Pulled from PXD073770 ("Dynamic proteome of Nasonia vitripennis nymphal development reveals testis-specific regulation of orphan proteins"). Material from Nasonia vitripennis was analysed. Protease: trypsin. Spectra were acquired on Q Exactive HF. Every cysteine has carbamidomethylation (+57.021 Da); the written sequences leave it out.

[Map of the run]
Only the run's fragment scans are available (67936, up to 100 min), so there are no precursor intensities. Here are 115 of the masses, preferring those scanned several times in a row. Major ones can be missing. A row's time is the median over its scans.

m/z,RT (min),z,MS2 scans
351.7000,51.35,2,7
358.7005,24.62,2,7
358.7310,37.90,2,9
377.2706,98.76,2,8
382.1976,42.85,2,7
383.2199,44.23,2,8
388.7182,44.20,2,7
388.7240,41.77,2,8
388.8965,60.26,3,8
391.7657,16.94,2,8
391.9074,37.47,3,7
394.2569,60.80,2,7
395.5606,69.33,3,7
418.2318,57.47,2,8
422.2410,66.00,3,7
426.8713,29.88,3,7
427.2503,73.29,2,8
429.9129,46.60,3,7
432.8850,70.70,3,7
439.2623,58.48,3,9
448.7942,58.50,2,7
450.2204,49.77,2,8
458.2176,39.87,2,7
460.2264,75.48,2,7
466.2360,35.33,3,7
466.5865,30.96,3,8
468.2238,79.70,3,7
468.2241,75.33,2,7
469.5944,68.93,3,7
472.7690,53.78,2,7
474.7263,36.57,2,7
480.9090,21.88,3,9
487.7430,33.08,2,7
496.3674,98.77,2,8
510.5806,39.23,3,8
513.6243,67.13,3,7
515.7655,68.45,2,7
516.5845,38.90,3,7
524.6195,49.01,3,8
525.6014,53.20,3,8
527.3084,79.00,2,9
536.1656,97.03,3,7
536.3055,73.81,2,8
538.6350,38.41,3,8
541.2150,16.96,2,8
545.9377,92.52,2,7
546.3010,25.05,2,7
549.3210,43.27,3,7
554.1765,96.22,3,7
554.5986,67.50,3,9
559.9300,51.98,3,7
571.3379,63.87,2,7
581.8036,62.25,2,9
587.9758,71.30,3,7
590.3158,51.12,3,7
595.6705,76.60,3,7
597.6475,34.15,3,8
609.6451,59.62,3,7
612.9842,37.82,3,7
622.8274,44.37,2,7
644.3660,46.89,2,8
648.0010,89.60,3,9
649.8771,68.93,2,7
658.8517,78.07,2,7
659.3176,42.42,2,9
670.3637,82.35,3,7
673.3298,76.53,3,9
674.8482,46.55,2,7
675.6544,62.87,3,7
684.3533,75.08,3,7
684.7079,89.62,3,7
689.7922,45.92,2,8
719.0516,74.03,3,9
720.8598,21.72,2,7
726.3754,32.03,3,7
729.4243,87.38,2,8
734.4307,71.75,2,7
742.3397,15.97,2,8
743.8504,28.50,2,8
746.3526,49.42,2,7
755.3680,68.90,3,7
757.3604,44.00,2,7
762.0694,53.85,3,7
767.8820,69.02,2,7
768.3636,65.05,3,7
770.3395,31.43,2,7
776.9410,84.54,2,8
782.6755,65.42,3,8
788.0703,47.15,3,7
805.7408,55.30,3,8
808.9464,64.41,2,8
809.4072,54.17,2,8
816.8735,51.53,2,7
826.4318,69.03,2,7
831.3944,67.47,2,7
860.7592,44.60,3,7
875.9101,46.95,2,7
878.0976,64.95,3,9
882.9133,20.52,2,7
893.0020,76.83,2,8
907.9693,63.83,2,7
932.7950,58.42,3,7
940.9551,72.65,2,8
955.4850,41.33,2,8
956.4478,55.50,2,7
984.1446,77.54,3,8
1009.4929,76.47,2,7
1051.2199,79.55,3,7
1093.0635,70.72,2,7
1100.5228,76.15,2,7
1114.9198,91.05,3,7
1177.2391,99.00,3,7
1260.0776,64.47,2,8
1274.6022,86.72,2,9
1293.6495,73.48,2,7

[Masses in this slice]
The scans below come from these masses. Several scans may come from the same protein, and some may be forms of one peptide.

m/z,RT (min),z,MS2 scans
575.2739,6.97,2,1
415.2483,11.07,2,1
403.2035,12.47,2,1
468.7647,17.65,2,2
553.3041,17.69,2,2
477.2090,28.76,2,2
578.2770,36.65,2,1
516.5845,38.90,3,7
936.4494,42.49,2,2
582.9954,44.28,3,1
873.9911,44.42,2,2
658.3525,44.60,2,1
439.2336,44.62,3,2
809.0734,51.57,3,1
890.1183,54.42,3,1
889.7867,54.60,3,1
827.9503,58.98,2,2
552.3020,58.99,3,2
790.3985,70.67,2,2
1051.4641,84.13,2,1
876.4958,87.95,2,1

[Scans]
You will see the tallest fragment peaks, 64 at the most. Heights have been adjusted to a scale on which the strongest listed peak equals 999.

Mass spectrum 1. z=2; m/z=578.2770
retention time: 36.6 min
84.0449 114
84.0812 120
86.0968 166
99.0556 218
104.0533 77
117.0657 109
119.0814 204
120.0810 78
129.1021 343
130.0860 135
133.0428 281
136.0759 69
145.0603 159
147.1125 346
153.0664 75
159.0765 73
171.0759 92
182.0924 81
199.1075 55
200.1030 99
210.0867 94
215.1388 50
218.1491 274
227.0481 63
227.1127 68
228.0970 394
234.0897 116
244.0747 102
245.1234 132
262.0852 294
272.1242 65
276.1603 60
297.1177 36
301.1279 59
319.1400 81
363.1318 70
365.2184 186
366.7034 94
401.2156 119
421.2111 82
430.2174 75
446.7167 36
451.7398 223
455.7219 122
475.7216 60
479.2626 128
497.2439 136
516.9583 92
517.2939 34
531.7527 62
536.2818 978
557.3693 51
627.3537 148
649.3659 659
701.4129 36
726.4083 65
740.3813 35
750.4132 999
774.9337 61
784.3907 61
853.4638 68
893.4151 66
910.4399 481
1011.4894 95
Candidate: GSTCTLGNFAK, probability 99%
From: Small ribosomal subunit protein uS5 (100115790, A0A7M7G622)
Assigned peaks: 750.41: y7 | 536.28: y5 | 649.37: y6 | 910.44: y8 | 228.10: b3-H2O | 147.11: y1 | 129.10: y1-H2O | 262.09: int TC | 133.04: C(cam) immonium | 218.15: y2 | 365.22: y3 | 86.10: L/I immonium | 145.06: b2 | 497.24: y9-H2O++ | 130.09: y1-NH3 | 479.26: y4 | 455.72: y8++ | 84.08: K-NH3 immonium | 234.09: int TC-CO | 117.07: a2 | 244.07: int TC-H2O | 1011.49: y9 | 366.70: y7-H2O++ | 319.14: int GNF | 120.08: F immonium | 363.13: int TCT | 893.42: y8-NH3 | 215.14: int TL | 446.72: y8-H2O++

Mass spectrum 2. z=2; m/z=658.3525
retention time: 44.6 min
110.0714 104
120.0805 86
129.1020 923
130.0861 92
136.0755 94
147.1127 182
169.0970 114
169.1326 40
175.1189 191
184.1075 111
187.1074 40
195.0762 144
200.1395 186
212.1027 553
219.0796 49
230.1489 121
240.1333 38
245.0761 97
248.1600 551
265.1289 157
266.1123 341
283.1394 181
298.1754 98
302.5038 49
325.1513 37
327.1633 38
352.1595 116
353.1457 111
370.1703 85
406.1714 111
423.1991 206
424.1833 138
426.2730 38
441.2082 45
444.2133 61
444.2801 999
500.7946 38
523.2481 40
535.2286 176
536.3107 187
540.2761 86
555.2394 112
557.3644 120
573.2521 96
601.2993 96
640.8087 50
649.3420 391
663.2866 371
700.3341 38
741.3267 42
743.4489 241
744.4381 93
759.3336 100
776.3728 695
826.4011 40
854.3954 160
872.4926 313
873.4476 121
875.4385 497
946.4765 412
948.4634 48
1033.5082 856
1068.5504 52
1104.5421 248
Candidate: EDAKEWIPVTK, probability 90%
From: Small ribosomal subunit protein uS5 (100115790, A0A7M7G622)
Assigned peaks: 444.28: y4 | 129.10: y1-H2O | 248.16: y2 | 649.34: parent-H2O++ | 872.49: y7 | 743.45: y6 | 536.31: y9++ | 147.11: y1 | 854.40: b7-H2O | 230.15: y2-H2O | 557.36: y5 | 555.24: b5-H2O | 759.33: b6 | 298.18: int PVT | 245.08: b2 | 573.25: b5 | 130.09: y1-NH3 | 444.21: b4 | 1068.55: b9 | 741.33: b6-H2O | 426.27: y4-H2O | 500.79: y8++

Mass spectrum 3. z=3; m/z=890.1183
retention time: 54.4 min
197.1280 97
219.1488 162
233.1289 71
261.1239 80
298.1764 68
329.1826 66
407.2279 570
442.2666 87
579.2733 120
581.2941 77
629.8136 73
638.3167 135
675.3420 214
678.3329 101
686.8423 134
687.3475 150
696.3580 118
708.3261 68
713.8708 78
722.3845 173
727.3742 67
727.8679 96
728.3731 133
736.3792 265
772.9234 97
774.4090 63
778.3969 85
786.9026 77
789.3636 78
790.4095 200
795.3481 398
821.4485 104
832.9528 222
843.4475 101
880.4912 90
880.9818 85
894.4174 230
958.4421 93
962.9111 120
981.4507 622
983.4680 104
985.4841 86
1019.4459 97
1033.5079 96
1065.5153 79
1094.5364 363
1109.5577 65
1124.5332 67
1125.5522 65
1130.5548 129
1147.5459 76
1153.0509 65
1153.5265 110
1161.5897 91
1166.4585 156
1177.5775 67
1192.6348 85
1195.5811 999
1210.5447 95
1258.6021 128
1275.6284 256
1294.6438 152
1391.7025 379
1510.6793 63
Candidate: KAELNSFKDQNPVTLSVSEGDPYK as its M+2 isotope, probability 99%
From: Neuroglian (A0A7M7TAD1)
Assigned peaks: 1195.58: y11 | 981.45: y9 | 407.23: y3 | 795.35: y7 | 1391.70: y13 | 1094.54: y10 | 736.38: b13++ | 1275.63: b11 | 894.42: y8 | 790.41: b7 | 1294.64: y12 | 687.35: y13-H2O++ | 638.32: b11++ | 686.84: b12++ | 728.37: b13-NH3++ isotope | 1130.55: b21++ | 1258.60: b11-NH3 | 579.27: y5 | 696.36: y13++ | 843.45: b15++ | 678.33: b12-NH3++ | 197.13: int PV | 727.87: b13-NH3++ | 1161.59: b10 | 442.27: b4 | 778.40: b14-NH3++ | 261.12: int PY | 786.90: b14++ | 581.29: b10++ | 629.81: b11-NH3++ | 233.13: int PY-CO | 298.18: int PVT | 708.33: y6 | 727.37: b13-H2O++ | 1177.58: y11-H2O | 329.18: b3

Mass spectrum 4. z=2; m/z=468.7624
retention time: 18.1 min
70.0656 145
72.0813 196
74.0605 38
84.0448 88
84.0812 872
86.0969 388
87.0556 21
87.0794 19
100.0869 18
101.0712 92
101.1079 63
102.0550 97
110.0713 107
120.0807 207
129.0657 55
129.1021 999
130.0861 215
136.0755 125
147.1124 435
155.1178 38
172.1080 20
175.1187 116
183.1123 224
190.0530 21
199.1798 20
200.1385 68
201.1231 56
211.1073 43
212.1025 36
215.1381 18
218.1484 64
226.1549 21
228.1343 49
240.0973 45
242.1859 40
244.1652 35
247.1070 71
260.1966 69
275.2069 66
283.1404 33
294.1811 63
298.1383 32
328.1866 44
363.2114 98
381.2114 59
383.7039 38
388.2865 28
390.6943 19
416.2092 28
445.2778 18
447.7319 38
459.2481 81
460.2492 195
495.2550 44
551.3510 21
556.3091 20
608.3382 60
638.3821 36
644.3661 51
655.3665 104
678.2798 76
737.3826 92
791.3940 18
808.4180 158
Candidate: KAELNSFK, probability 99%
From: Neuroglian (A0A7M7TAD1)
Assigned peaks: 129.10: y1-H2O | 84.08: K-NH3 immonium | 147.11: y1 | 86.10: L/I immonium | 183.11: b2-NH3 | 130.09: y1-NH3 | 120.08: F immonium | 460.25: parent-NH3++ | 808.42: y7 | 102.06: E immonium | 737.38: y6 | 84.04: E-H2O immonium | 200.14: b2 | 294.18: y2 | 101.11: a1 | 608.34: y5 | 381.21: y3 | 495.26: y4 | 87.06: N immonium | 556.31: b5 | 791.39: y7-NH3

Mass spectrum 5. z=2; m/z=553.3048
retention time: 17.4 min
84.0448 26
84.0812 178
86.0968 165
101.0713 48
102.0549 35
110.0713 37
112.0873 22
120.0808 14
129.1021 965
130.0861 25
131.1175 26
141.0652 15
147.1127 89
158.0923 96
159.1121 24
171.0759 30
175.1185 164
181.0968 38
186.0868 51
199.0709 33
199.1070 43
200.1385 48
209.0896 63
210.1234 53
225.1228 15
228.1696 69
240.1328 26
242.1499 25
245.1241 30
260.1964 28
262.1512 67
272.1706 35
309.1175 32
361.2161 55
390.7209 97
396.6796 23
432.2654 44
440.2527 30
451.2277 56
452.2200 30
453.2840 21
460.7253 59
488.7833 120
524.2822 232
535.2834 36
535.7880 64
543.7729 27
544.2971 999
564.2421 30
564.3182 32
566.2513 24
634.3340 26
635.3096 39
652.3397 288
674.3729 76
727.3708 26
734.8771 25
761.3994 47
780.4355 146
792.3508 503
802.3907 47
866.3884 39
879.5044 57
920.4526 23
Candidate: EPVKQYVSR, probability 99%
From: Neuroglian (A0A7M7TAD1)
Assigned peaks: 544.30: parent-H2O++ | 652.34: y5 | 524.28: y4 | 84.08: K-NH3 immonium | 175.12: y1 | 780.44: y6 | 488.78: y8++ | 390.72: y6++ | 158.09: y1-NH3 | 228.17: int VK | 262.15: y2 | 209.09: b2-H2O | 879.50: y7 | 361.22: y3 | 101.07: Q immonium | 199.11: a2 | 635.31: y5-NH3 | 102.05: a1 | 564.32: b5-H2O | 440.25: y7++ | 245.12: y2-NH3 | 727.37: b6-H2O | 634.33: y5-H2O | 84.04: E-H2O immonium | 112.09: R-NH3 immonium | 453.28: int PVKQ

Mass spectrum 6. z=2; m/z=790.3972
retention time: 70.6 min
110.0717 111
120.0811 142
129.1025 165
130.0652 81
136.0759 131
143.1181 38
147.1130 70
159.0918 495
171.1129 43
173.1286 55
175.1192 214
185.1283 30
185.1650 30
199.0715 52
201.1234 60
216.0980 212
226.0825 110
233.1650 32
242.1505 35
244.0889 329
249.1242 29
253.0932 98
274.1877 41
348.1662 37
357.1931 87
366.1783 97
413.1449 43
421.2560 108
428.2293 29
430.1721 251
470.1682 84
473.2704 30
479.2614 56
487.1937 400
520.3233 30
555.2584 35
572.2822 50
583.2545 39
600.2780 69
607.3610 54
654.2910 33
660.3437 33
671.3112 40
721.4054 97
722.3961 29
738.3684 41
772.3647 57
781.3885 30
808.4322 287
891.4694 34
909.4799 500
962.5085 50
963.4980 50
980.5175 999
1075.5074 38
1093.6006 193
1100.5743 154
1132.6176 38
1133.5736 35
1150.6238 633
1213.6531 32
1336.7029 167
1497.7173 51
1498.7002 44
Candidate: NEWGIATSNSVFVR, probability 99%
From: Neuroglian (A0A7M7TAD1)
Assigned peaks: 980.52: y9 | 1150.62: y11 | 909.48: y8 | 159.09: W immonium | 487.19: b4 | 808.43: y7 | 430.17: b3 | 175.12: y1 | 216.10: a2 | 1093.60: y10 | 1336.70: y12 | 120.08: F immonium | 226.08: b2-H2O | 421.26: y3 | 721.41: y6 | 357.19: int WGI | 470.17: b4-NH3 | 600.28: b5 | 772.36: b7 | 607.36: y5 | 572.28: a5 | 963.50: y9-NH3 | 962.51: y9-H2O | 413.14: b3-NH3 | 171.11: int GI | 274.19: y2 | 671.31: b6 | 583.25: b5-NH3 | 143.12: int GI-CO | 1132.62: y11-H2O | 242.15: int GIA | 891.47: y8-H2O | 654.29: b6-NH3 | 660.34: y12-NH3++ | 781.39: parent-H2O++ | 185.13: int IA | 520.32: y4 | 428.23: int WGIA
Likely co-fragmented peptide: HDIIPVATEEWIR, 2+, precursor 789.92. Ions: 253.09: b2 | 366.18: b3 | 479.26: b4 | 1100.57: y9 | 1213.65: y10

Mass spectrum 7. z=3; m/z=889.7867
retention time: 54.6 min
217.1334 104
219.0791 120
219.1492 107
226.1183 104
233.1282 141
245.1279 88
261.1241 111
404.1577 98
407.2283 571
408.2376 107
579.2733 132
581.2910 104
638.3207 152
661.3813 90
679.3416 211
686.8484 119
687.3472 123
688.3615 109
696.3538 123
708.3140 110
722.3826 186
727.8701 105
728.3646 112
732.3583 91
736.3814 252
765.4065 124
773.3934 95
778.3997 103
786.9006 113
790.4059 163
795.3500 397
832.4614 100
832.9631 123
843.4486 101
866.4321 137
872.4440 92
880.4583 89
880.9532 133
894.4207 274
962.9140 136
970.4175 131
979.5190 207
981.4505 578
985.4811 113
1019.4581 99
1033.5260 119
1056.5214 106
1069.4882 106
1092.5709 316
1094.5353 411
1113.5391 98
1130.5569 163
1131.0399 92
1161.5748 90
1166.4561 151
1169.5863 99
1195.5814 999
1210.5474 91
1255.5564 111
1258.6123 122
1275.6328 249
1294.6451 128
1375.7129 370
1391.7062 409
Candidate: KAELNSFKDQNPVTLSVSEGDPYK as its M+1 isotope, probability 99%
From: Neuroglian (A0A7M7TAD1)
Assigned peaks: 1195.58: y11 | 981.45: y9 | 407.23: y3 | 1094.54: y10 | 1391.71: y13 | 795.35: y7 | 894.42: y8 | 736.38: b13++ | 1275.63: b11 | 1130.56: b21++ | 790.41: b7 | 638.32: b11++ | 233.13: int PY-CO | 579.27: y5 | 1294.65: y12 | 687.35: y13-H2O++ | 696.35: y13++ | 1258.61: b11-NH3 | 1033.53: b9 | 686.85: b12++ | 786.90: b14++ | 261.12: int PY | 708.31: y6 | 727.87: b13-NH3++ | 581.29: b10++ | 778.40: b14-NH3++ | 843.45: b15++ | 1169.59: y21++ | 773.39: b7-NH3 | 1161.57: b10

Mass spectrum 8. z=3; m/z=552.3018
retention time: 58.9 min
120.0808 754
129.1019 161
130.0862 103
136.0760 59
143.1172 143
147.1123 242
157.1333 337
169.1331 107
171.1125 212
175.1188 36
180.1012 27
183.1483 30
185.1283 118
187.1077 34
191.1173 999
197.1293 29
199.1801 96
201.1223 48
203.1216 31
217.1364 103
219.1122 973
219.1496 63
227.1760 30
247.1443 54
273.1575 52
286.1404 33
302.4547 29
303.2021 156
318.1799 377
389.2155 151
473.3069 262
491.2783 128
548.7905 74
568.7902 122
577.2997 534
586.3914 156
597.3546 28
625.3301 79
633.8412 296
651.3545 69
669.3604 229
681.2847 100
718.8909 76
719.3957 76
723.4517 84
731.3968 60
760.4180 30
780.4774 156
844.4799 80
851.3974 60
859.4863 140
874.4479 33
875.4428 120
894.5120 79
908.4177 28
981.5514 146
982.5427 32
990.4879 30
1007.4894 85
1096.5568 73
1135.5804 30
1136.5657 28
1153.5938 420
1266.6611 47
Candidate: AFVAIGDSNGHIGLGVK, probability 99%
From: Small ribosomal subunit protein uS5 (100115790, A0A7M7G622)
Assigned peaks: 191.12: a2 | 219.11: b2 | 120.08: F immonium | 577.30: y12++ | 1153.59: y12 | 318.18: b3 | 157.13: int AI-CO | 633.84: y13++ | 473.31: y5 | 147.11: y1 | 669.36: y14++ | 171.11: int VA | 129.10: y1-H2O | 586.39: y6 | 303.20: y3 | 780.48: y8 | 389.22: b4 | 981.55: y10 | 143.12: int VA-CO | 491.28: y10++ | 568.79: y12-NH3++ | 185.13: int AI | 130.09: y1-NH3 | 723.45: y7 | 625.33: y13-NH3++ | 894.51: y9 | 718.89: y15++ | 719.40: y15++ isotope | 548.79: y11++ | 219.15: int FV-CO | 247.14: int FV | 286.14: int IGD | 1135.58: y12-H2O | 1136.57: y12-NH3

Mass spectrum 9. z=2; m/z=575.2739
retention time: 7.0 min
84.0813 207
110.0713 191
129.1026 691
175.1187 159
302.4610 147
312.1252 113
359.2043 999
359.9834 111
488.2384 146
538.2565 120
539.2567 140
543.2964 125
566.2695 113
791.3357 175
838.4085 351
Candidate: SSHNLHDPSR, probability 99%
From: Afadin (A0A7M7PX46)
Assigned peaks: 359.20: y3 | 838.41: y7 | 110.07: H immonium | 791.34: b7 | 175.12: y1 | 488.24: y8++ | 539.26: b5 | 312.13: b3 | 566.27: parent-H2O++

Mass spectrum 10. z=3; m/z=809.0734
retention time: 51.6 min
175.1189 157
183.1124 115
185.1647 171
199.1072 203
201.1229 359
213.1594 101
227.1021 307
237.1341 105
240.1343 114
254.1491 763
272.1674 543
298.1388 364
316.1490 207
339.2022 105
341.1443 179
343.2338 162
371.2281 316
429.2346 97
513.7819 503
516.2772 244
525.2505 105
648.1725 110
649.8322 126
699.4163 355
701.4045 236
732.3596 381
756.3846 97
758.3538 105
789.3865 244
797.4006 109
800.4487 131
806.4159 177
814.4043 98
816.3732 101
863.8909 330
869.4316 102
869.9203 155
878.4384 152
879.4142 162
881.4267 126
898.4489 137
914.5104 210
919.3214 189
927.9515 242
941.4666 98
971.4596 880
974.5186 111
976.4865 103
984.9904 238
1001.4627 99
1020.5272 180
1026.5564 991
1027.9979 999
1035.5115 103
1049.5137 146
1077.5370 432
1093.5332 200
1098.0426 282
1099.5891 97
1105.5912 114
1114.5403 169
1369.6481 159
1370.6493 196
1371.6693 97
Candidate: GTLVISKPRDEDLGQYQCFAK, probability 90%
From: Neuroglian (A0A7M7TAD1)
Assigned peaks: 1028.00: y17++ | 971.46: y16++ | 254.15: b3-H2O | 1077.54: y18++ | 201.12: y2-NH3 | 863.89: y14++ | 371.23: b4 | 927.95: y15++ | 1114.54: y9 | 343.23: a4 | 878.44: b16-NH3++ | 183.11: y3++ | 525.25: y4 | 816.37: y6 | 1001.46: y8 | 756.38: y19+++

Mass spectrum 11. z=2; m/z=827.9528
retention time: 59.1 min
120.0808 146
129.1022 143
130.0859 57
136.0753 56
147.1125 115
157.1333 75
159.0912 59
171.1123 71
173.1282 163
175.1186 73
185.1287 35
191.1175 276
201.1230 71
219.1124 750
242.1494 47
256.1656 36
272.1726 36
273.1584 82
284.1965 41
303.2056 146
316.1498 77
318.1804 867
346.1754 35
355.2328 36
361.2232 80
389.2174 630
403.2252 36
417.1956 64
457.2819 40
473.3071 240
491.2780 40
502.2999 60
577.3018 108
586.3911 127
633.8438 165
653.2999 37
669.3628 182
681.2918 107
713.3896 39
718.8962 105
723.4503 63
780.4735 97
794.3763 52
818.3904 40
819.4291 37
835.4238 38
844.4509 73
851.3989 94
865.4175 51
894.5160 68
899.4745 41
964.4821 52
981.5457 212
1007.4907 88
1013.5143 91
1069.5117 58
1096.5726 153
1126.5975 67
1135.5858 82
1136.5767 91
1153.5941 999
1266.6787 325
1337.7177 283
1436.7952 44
Same neutral mass as scan 8, in a different charge state and at about the same time. Recurring here: scan 8's y9, y10, y10++, y12, y12++, y13++, y14++ and y15++.
Candidate: AFVAIGDSNGHIGLGVK, probability 99%
From: Small ribosomal subunit protein uS5 (100115790, A0A7M7G622)
Assigned peaks: 1153.59: y12 | 318.18: b3 | 219.11: b2 | 389.22: b4 | 1266.68: y13 | 1337.72: y14 | 191.12: a2 | 473.31: y5 | 981.55: y10 | 669.36: y14++ | 633.84: y13++ | 1096.57: y11 | 120.08: F immonium | 303.21: y3 | 129.10: y1-H2O | 586.39: y6 | 147.11: y1 | 577.30: y12++ | 718.90: y15++ | 780.47: y8 | 1136.58: y12-NH3 | 1135.59: y12-H2O | 361.22: a4 | 157.13: int AI-CO | 171.11: int VA | 894.52: y9 | 723.45: y7 | 502.30: b5 | 1069.51: b11 | 130.09: y1-NH3 | 242.15: int AIG | 1436.80: y15 | 284.20: int VAI | 491.28: y10++ | 819.43: parent-NH3++ | 185.13: int AI

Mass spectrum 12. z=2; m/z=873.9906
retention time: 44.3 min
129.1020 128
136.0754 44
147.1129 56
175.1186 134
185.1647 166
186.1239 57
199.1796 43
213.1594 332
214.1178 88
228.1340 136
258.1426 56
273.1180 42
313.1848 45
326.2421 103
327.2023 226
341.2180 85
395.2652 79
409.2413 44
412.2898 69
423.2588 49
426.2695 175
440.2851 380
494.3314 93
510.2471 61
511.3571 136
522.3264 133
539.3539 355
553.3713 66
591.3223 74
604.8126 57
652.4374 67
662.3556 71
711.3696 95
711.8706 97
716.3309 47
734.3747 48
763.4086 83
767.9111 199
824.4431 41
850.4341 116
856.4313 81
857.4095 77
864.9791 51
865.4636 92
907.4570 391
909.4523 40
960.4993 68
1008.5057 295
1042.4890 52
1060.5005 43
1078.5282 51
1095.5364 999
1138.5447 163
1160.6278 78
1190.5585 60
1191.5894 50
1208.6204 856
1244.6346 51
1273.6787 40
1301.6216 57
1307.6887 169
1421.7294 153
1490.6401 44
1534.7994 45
Candidate: VLLNVISTGSTASSNKR, probability 99%
From: Neuroglian (A0A7M7TAD1)
Assigned peaks: 1095.54: y11 | 1208.62: y12 | 907.46: y9 | 440.29: b4 | 539.35: b5 | 213.16: b2 | 1008.51: y10 | 327.20: int LNV | 767.91: y15++ | 1307.69: y13 | 185.16: a2 | 1421.73: y14 | 511.36: a5 | 228.13: int LN | 175.12: y1 | 522.33: b5-NH3 | 850.43: y8 | 326.24: b3 | 711.87: y14++ isotope | 711.37: y14++ | 214.12: int NV | 341.22: int LLN | 763.41: y7 | 591.32: y5 | 662.36: y6 | 412.29: a4 | 652.44: b6 | 604.81: y12++ | 186.12: int NV-CO | 864.98: parent-H2O++ | 1191.59: y12-NH3 | 423.26: b4-NH3

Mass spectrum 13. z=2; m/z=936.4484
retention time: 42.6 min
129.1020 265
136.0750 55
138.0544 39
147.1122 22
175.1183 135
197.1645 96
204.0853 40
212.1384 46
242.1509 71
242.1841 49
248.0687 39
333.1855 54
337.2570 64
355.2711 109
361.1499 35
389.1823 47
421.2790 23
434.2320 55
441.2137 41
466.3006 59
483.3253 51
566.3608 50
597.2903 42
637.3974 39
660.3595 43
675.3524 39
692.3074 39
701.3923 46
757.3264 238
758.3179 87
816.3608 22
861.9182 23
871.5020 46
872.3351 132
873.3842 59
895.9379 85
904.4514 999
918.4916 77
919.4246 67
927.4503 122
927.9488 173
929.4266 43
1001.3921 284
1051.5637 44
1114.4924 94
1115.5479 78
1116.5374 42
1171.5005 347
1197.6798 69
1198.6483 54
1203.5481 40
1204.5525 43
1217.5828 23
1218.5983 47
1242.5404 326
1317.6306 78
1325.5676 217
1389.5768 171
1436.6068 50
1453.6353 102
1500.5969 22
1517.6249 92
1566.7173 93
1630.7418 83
Candidate: KLLQM(ox)AGIEDCYTSAR, probability 90%
From: Small ribosomal subunit protein uS5 (100115790, A0A7M7G622)
Assigned peaks: 904.45: parent-CH4SO++ | 1171.50: y10 | 1242.54: y11 | 1001.39: y8 | 757.33: y6 | 1325.57: y12-CH4SO | 927.95: parent-NH3++ | 1389.58: y12 | 175.12: y1 | 872.34: y7 | 927.45: parent-H2O++ | 355.27: b3 | 1453.64: y13-CH4SO | 1114.49: y9 | 1566.72: y14-CH4SO | 1517.62: y13 | 242.15: int LQ | 337.26: b3-H2O | 466.30: b4-NH3 | 434.23: y4 | 136.08: Y immonium | 333.19: y3 | 483.33: b4 | 566.36: b5-CH4SO | 242.18: b2 | 389.18: int LQM(ox) | 701.39: b6 | 871.50: b8 | 597.29: y5 | 637.40: b6-CH4SO | 1500.60: y13-NH3

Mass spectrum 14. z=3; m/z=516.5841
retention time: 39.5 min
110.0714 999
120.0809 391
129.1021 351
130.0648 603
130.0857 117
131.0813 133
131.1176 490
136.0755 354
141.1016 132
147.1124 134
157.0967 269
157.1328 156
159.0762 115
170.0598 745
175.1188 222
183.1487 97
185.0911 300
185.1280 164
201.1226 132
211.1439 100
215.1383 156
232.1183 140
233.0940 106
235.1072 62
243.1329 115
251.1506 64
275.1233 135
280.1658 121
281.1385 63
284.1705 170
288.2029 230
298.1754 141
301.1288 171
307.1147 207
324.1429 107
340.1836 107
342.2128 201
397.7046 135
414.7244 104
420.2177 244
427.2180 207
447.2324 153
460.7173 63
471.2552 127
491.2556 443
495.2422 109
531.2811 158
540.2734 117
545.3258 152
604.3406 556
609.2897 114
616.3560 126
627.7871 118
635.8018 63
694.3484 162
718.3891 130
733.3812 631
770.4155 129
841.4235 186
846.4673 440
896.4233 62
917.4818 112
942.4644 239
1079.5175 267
Candidate: no confident match

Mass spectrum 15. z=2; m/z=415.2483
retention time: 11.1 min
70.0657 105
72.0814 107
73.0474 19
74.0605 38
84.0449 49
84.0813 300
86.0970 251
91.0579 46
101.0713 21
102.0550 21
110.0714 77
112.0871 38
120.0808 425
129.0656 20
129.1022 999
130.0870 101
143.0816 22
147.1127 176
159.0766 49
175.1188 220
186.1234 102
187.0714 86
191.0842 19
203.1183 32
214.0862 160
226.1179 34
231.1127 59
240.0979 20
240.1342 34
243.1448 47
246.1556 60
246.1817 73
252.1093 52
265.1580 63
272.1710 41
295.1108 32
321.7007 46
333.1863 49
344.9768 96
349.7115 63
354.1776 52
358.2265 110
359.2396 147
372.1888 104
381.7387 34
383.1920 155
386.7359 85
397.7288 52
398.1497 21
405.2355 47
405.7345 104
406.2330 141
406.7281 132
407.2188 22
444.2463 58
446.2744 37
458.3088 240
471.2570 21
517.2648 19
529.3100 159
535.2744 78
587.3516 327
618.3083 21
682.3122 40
Candidate: GGKEVLAR, probability 90%
Assigned peaks: 587.35: y5 | 84.08: K-NH3 immonium | 86.10: L/I immonium | 458.31: y4 | 175.12: y1 | 359.24: y3 | 358.23: y6++ | 72.08: V immonium | 372.19: b4 | 386.74: y7++ | 349.71: y6-NH3++ | 246.16: y2 | 354.18: b4-H2O | 84.04: E-H2O immonium | 243.14: b3 | 112.09: R-NH3 immonium | 226.12: b3-NH3 | 471.26: b5 | 102.06: E immonium

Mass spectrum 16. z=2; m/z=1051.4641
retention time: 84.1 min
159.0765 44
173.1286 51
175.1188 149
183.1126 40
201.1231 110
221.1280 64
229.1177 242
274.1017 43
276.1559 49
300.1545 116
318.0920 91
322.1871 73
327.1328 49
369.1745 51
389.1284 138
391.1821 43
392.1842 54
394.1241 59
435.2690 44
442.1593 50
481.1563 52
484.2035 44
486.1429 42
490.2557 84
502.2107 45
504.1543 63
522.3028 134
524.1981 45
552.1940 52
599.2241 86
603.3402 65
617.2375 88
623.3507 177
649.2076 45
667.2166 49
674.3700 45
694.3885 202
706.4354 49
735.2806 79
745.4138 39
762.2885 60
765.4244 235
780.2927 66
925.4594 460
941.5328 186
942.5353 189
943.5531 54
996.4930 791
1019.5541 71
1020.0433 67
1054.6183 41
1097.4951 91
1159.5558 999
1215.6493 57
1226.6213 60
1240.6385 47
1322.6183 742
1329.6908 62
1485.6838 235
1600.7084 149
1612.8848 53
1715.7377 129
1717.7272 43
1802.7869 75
Candidate: LDASDDYYYACAATSLFR, probability 99%
From: Neuroglian (A0A7M7TAD1)
Assigned peaks: 1159.56: y10 | 996.49: y9 | 1322.62: y11 | 925.46: y8 | 229.12: b2 | 1485.68: y12 | 765.42: y7 | 694.39: y6 | 623.35: y5 | 175.12: y1 | 1600.71: y13 | 389.13: int DASD | 522.30: y4 | 1715.74: y14 | 300.15: b3 | 201.12: a2 | 318.09: int SDD | 617.24: b6 | 599.22: b6-H2O | 322.19: y2 | 762.29: b7-H2O | 394.12: int DDY | 481.16: int SDDY | 369.17: b4-H2O | 442.16: int DYY | 327.13: int YY | 502.21: b5 | 159.08: int AS | 435.27: y3 | 484.20: b5-H2O | 274.10: int DAS
Likely co-fragmented peptide: TFTDCFNCLPVAAIVDEK, 2+, precursor 1050.49. Ions: 276.16: y2 | 391.18: y3 | 674.37: y6 | 745.41: y7 | 941.53: y9 | 1054.62: y10

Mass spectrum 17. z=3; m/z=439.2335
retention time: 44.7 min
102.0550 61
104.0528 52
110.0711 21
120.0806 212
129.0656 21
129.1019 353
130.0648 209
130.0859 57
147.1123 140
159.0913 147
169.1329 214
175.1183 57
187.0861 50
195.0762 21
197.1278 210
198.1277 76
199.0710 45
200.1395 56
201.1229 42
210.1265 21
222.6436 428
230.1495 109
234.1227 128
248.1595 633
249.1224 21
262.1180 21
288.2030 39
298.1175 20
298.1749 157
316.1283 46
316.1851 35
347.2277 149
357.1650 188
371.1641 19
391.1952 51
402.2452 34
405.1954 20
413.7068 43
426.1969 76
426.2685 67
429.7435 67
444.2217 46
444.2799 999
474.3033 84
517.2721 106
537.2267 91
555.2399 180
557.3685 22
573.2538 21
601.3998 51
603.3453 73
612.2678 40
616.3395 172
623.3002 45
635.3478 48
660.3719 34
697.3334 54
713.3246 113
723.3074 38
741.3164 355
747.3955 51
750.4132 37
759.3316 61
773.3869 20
The same neutral mass as scan 2, at another charge and at about the same time. Shared peaks include that scan's b5, b6, y1, y2, y4 and y5.
Candidate: EDAKEWIPVTK, probability 99%
From: Small ribosomal subunit protein uS5 (100115790, A0A7M7G622)
Assigned peaks: 444.28: y4 | 248.16: y2 | 222.64: y4++ | 741.32: b6-H2O | 129.10: y1-H2O | 169.13: int PV-CO | 197.13: int PV | 555.24: b5-H2O | 298.17: int PVT | 347.23: y3 | 159.09: W immonium | 147.11: y1 | 230.15: y2-H2O | 426.20: b4-H2O | 426.27: y4-H2O | 102.06: a1 | 759.33: b6 | 130.09: y1-NH3 | 200.14: int AK | 444.22: int KEW | 316.13: int EW | 201.12: int VT | 557.37: y5 | 573.25: b5 | 298.12: int EW-H2O | 371.16: b6-H2O++

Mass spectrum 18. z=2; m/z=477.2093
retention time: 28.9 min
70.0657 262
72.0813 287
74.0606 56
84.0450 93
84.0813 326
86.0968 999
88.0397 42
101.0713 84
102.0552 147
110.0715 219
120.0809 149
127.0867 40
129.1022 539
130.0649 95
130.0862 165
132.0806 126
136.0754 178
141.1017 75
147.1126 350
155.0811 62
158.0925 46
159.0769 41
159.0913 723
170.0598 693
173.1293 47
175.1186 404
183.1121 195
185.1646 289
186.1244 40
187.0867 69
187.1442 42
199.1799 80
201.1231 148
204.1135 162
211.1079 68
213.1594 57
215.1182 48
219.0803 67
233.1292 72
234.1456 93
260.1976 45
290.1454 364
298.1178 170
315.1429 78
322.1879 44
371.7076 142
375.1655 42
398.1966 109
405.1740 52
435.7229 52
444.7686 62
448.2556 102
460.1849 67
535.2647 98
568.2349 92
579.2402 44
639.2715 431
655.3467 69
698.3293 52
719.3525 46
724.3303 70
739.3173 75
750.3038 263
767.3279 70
Candidate: WQAYDDR, probability 99%
From: Neuroglian (A0A7M7TAD1)
Assigned peaks: 159.09: W immonium | 639.27: y5 | 175.12: y1 | 290.15: y2 | 750.30: y6-NH3 | 136.08: Y immonium | 298.12: b2-NH3 | 84.05: Q-NH3 immonium | 568.23: y4 | 101.07: Q immonium | 315.14: b2 | 767.33: y6 | 405.17: y3 | 158.09: y1-NH3 | 88.04: D immonium | 375.17: y6-H2O++

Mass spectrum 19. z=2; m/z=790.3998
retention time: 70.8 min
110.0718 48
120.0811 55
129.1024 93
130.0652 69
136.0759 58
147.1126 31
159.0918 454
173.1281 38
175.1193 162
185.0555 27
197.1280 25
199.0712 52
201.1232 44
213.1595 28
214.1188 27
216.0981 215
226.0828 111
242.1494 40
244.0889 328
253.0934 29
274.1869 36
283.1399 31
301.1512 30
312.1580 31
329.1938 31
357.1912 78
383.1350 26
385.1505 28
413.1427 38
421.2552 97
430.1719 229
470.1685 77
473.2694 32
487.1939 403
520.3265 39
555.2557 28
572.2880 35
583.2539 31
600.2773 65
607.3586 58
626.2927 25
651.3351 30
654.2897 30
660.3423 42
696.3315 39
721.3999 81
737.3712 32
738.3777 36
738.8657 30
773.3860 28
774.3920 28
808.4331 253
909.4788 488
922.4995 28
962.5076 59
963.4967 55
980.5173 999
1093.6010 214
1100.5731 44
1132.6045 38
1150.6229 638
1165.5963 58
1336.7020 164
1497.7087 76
Same precursor as scan 6 and at about the same time. The peaks in common include that scan's y5, y6, y7, y8, y9, y10, y11 and y12.
Candidate: NEWGIATSNSVFVR, probability 99%
From: Neuroglian (A0A7M7TAD1)
Assigned peaks: 980.52: y9 | 1150.62: y11 | 909.48: y8 | 159.09: W immonium | 487.19: b4 | 808.43: y7 | 430.17: b3 | 216.10: a2 | 1093.60: y10 | 1336.70: y12 | 175.12: y1 | 226.08: b2-H2O | 421.26: y3 | 721.40: y6 | 357.19: int WGI | 470.17: b4-NH3 | 600.28: b5 | 962.51: y9-H2O | 607.36: y5 | 963.50: y9-NH3 | 120.08: F immonium | 660.34: y12-NH3++ | 242.15: int GIA | 520.33: y4 | 1132.60: y11-H2O | 413.14: b3-NH3 | 274.19: y2 | 583.25: b5-NH3 | 283.14: int NSV-H2O | 301.15: int NSV | 654.29: b6-NH3

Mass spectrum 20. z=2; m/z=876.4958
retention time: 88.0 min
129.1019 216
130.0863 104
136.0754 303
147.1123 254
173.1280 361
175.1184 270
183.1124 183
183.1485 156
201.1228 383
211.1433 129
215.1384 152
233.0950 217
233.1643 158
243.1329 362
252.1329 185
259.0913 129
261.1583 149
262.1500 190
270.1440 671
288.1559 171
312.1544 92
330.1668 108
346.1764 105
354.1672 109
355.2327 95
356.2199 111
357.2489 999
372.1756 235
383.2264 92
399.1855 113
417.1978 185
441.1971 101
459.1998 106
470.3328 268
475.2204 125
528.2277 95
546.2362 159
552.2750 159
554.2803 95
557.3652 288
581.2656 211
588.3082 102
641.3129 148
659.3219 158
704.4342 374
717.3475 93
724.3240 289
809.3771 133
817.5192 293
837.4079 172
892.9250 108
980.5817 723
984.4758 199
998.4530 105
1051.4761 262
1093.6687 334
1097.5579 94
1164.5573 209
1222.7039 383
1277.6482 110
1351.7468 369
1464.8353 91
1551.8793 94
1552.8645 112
Candidate: ISSLEEIYLFSLPIK, probability 99%
From: Small ribosomal subunit protein uS5 (100115790, A0A7M7G622)
Assigned peaks: 357.25: y3 | 980.58: y8 | 270.14: b3-H2O | 1222.70: y10 | 201.12: b2 | 704.43: y6 | 1351.75: y11 | 243.13: int LE | 173.13: a2 | 1093.67: y9 | 136.08: Y immonium | 817.52: y7 | 557.37: y5 | 470.33: y4 | 147.11: y1 | 372.18: int LEE | 129.10: y1-H2O | 417.20: int SSLE | 183.11: b2-H2O | 288.16: b3 | 659.32: b6 | 233.16: int LF-CO | 183.15: int LP-CO | 215.14: int LE-CO | 261.16: int LF | 641.31: b6-H2O | 211.14: int LP | 259.09: int EE | 354.17: int LEE-H2O | 330.17: int SLE | 130.09: y1-NH3 | 1551.88: y13 | 312.15: int SLE-H2O | 383.23: b4-H2O | 1464.84: y12

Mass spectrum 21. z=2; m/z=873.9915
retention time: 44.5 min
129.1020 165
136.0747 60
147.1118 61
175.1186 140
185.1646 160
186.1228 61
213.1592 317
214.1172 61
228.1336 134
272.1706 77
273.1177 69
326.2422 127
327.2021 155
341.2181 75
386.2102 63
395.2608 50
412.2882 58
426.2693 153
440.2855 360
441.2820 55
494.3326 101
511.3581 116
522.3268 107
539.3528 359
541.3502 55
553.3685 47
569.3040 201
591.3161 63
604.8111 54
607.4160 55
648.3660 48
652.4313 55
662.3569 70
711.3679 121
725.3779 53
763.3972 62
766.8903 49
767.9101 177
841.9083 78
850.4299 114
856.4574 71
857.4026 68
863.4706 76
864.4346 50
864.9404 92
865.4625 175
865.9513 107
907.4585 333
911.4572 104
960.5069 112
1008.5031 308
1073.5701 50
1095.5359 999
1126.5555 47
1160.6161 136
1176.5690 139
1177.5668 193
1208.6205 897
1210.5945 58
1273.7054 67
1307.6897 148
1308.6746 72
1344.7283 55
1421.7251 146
The same precursor as scan 12 and at about the same time. Shared peaks include that scan's y10, y11, y12, y12++, y13, y14, y14++ and y15++.
Candidate: VLLNVISTGSTASSNKR, probability 99%
From: Neuroglian (A0A7M7TAD1)
Assigned peaks: 1095.54: y11 | 1208.62: y12 | 440.29: b4 | 539.35: b5 | 907.46: y9 | 213.16: b2 | 1008.50: y10 | 767.91: y15++ | 865.46: parent-NH3++ | 185.16: a2 | 327.20: int LNV | 1307.69: y13 | 1421.73: y14 | 175.12: y1 | 228.13: int LN | 326.24: b3 | 711.37: y14++ | 511.36: a5 | 850.43: y8 | 522.33: b5-NH3 | 341.22: int LLN | 662.36: y6 | 591.32: y5 | 763.40: y7 | 186.12: int NV-CO | 214.12: int NV | 412.29: a4 | 652.43: b6 | 604.81: y12++

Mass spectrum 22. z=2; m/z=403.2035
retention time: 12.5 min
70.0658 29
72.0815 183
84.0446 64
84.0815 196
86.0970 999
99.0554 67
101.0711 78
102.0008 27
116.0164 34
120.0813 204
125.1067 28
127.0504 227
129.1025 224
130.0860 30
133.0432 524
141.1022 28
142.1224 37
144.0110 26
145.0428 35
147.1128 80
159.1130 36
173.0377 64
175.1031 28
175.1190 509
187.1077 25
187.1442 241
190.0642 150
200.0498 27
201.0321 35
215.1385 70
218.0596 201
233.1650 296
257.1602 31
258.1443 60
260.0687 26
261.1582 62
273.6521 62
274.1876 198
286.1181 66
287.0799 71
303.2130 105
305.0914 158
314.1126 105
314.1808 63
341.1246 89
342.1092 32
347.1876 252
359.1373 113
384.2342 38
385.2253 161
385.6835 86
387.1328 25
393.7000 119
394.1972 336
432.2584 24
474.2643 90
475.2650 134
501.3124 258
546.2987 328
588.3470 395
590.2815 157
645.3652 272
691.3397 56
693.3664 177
Candidate: CGSVQVR, probability 99%
From: Small ribosomal subunit protein uS5 (100115790, A0A7M7G622)
Assigned peaks: 133.04: a1 | 175.12: y1 | 588.35: y5 | 394.20: parent-H2O++ | 645.37: y6 | 501.31: y4 | 218.06: b2 | 274.19: y2 | 72.08: V immonium | 305.09: b3 | 190.06: a2 | 101.07: Q immonium | 287.08: b3-H2O | 84.04: Q-NH3 immonium | 314.18: y6-H2O++ | 384.23: y3-H2O | 257.16: y2-NH3 | 200.05: b2-H2O

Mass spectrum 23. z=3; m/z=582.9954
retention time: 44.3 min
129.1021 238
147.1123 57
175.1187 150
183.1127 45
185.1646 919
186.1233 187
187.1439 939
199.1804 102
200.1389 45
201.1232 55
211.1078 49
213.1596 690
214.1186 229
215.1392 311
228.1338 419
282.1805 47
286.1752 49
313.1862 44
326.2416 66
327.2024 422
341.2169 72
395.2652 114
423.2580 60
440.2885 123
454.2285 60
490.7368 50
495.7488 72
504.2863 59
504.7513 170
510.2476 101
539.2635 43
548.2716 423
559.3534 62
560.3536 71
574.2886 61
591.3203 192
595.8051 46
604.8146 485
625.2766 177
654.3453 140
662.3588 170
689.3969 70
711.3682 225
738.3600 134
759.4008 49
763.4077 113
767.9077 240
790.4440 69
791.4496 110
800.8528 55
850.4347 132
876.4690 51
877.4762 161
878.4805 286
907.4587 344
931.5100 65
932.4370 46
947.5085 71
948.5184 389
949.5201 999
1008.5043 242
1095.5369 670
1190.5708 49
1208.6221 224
The same neutral mass as scan 12, in a different charge state and at about the same time. Shared peaks include scan 12's y8, y9, y10, y11, y12, y12++, y14++ and y15++.
Candidate: VLLNVISTGSTASSNKR, probability 99%
From: Neuroglian (A0A7M7TAD1)
Assigned peaks: 185.16: a2 | 213.16: b2 | 1095.54: y11 | 604.81: y12++ | 548.27: y11++ | 327.20: int LNV | 228.13: int LN | 907.46: y9 | 1008.50: y10 | 767.91: y15++ | 214.12: int NV | 711.37: y14++ | 1208.62: y12 | 591.32: y5 | 186.12: int NV-CO | 504.75: y10++ | 662.36: y6 | 175.12: y1 | 654.35: y13++ | 850.43: y8 | 440.29: b4 | 763.41: y7 | 341.22: int LLN | 495.75: y10-H2O++ | 326.24: b3 | 574.29: y5-NH3 | 423.26: b4-NH3 | 454.23: y9++ | 504.29: y4 | 201.12: int IS | 759.40: y15-NH3++ | 595.81: y12-H2O++ | 200.14: int LN-CO | 183.11: int IS-H2O | 539.26: y11-H2O++

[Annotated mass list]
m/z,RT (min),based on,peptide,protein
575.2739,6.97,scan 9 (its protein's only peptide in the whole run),SSHNLHDPSR,Afadin (A0A7M7PX46) (rests on one peptide)
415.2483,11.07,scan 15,GGKEVLAR,-
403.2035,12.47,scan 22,CGSVQVR,Small ribosomal subunit protein uS5 (A0A7M7G622)
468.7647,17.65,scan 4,KAELNSFK,Neuroglian (A0A7M7TAD1)
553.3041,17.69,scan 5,EPVKQYVSR,Neuroglian (A0A7M7TAD1)
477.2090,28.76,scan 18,WQAYDDR,Neuroglian (A0A7M7TAD1)
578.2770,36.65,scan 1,GSTCTLGNFAK,Small ribosomal subunit protein uS5 (A0A7M7G622)
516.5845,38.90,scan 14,unknown,-
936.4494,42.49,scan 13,KLLQM(ox)AGIEDCYTSAR,Small ribosomal subunit protein uS5 (A0A7M7G622)
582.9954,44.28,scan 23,VLLNVISTGSTASSNKR,Neuroglian (A0A7M7TAD1)
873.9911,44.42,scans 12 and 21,VLLNVISTGSTASSNKR,Neuroglian (A0A7M7TAD1)
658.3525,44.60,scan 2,EDAKEWIPVTK,Small ribosomal subunit protein uS5 (A0A7M7G622)
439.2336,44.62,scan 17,EDAKEWIPVTK,Small ribosomal subunit protein uS5 (A0A7M7G622)
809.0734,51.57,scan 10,GTLVISKPRDEDLGQYQCFAK,Neuroglian (A0A7M7TAD1)
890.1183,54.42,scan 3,KAELNSFKDQNPVTLSVSEGDPYK as its M+2 isotope,Neuroglian (A0A7M7TAD1)
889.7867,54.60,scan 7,KAELNSFKDQNPVTLSVSEGDPYK as its M+1 isotope,Neuroglian (A0A7M7TAD1)
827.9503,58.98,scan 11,AFVAIGDSNGHIGLGVK,Small ribosomal subunit protein uS5 (A0A7M7G622)
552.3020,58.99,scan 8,AFVAIGDSNGHIGLGVK,Small ribosomal subunit protein uS5 (A0A7M7G622)
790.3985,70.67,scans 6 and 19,NEWGIATSNSVFVR,Neuroglian (A0A7M7TAD1)
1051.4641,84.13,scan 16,LDASDDYYYACAATSLFR,Neuroglian (A0A7M7TAD1)
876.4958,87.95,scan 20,ISSLEEIYLFSLPIK,Small ribosomal subunit protein uS5 (A0A7M7G622)

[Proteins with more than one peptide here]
- Scans 1, 2, 8, 11, 13, 17, 20 and 22: 6 peptides of Small ribosomal subunit protein uS5 (100115790, A0A7M7G622). These scans cover residues 44-54, 64-78, 115-131, 177-183 and 201-227 of its 278 residues.
- Scans 3, 4, 5, 6, 7, 10, 12, 16, 18, 19, 21 and 23: 8 peptides of Neuroglian (A0A7M7TAD1). These scans cover residues 75-81, 89-147, 196-213 and 222-247 of its 1254 residues.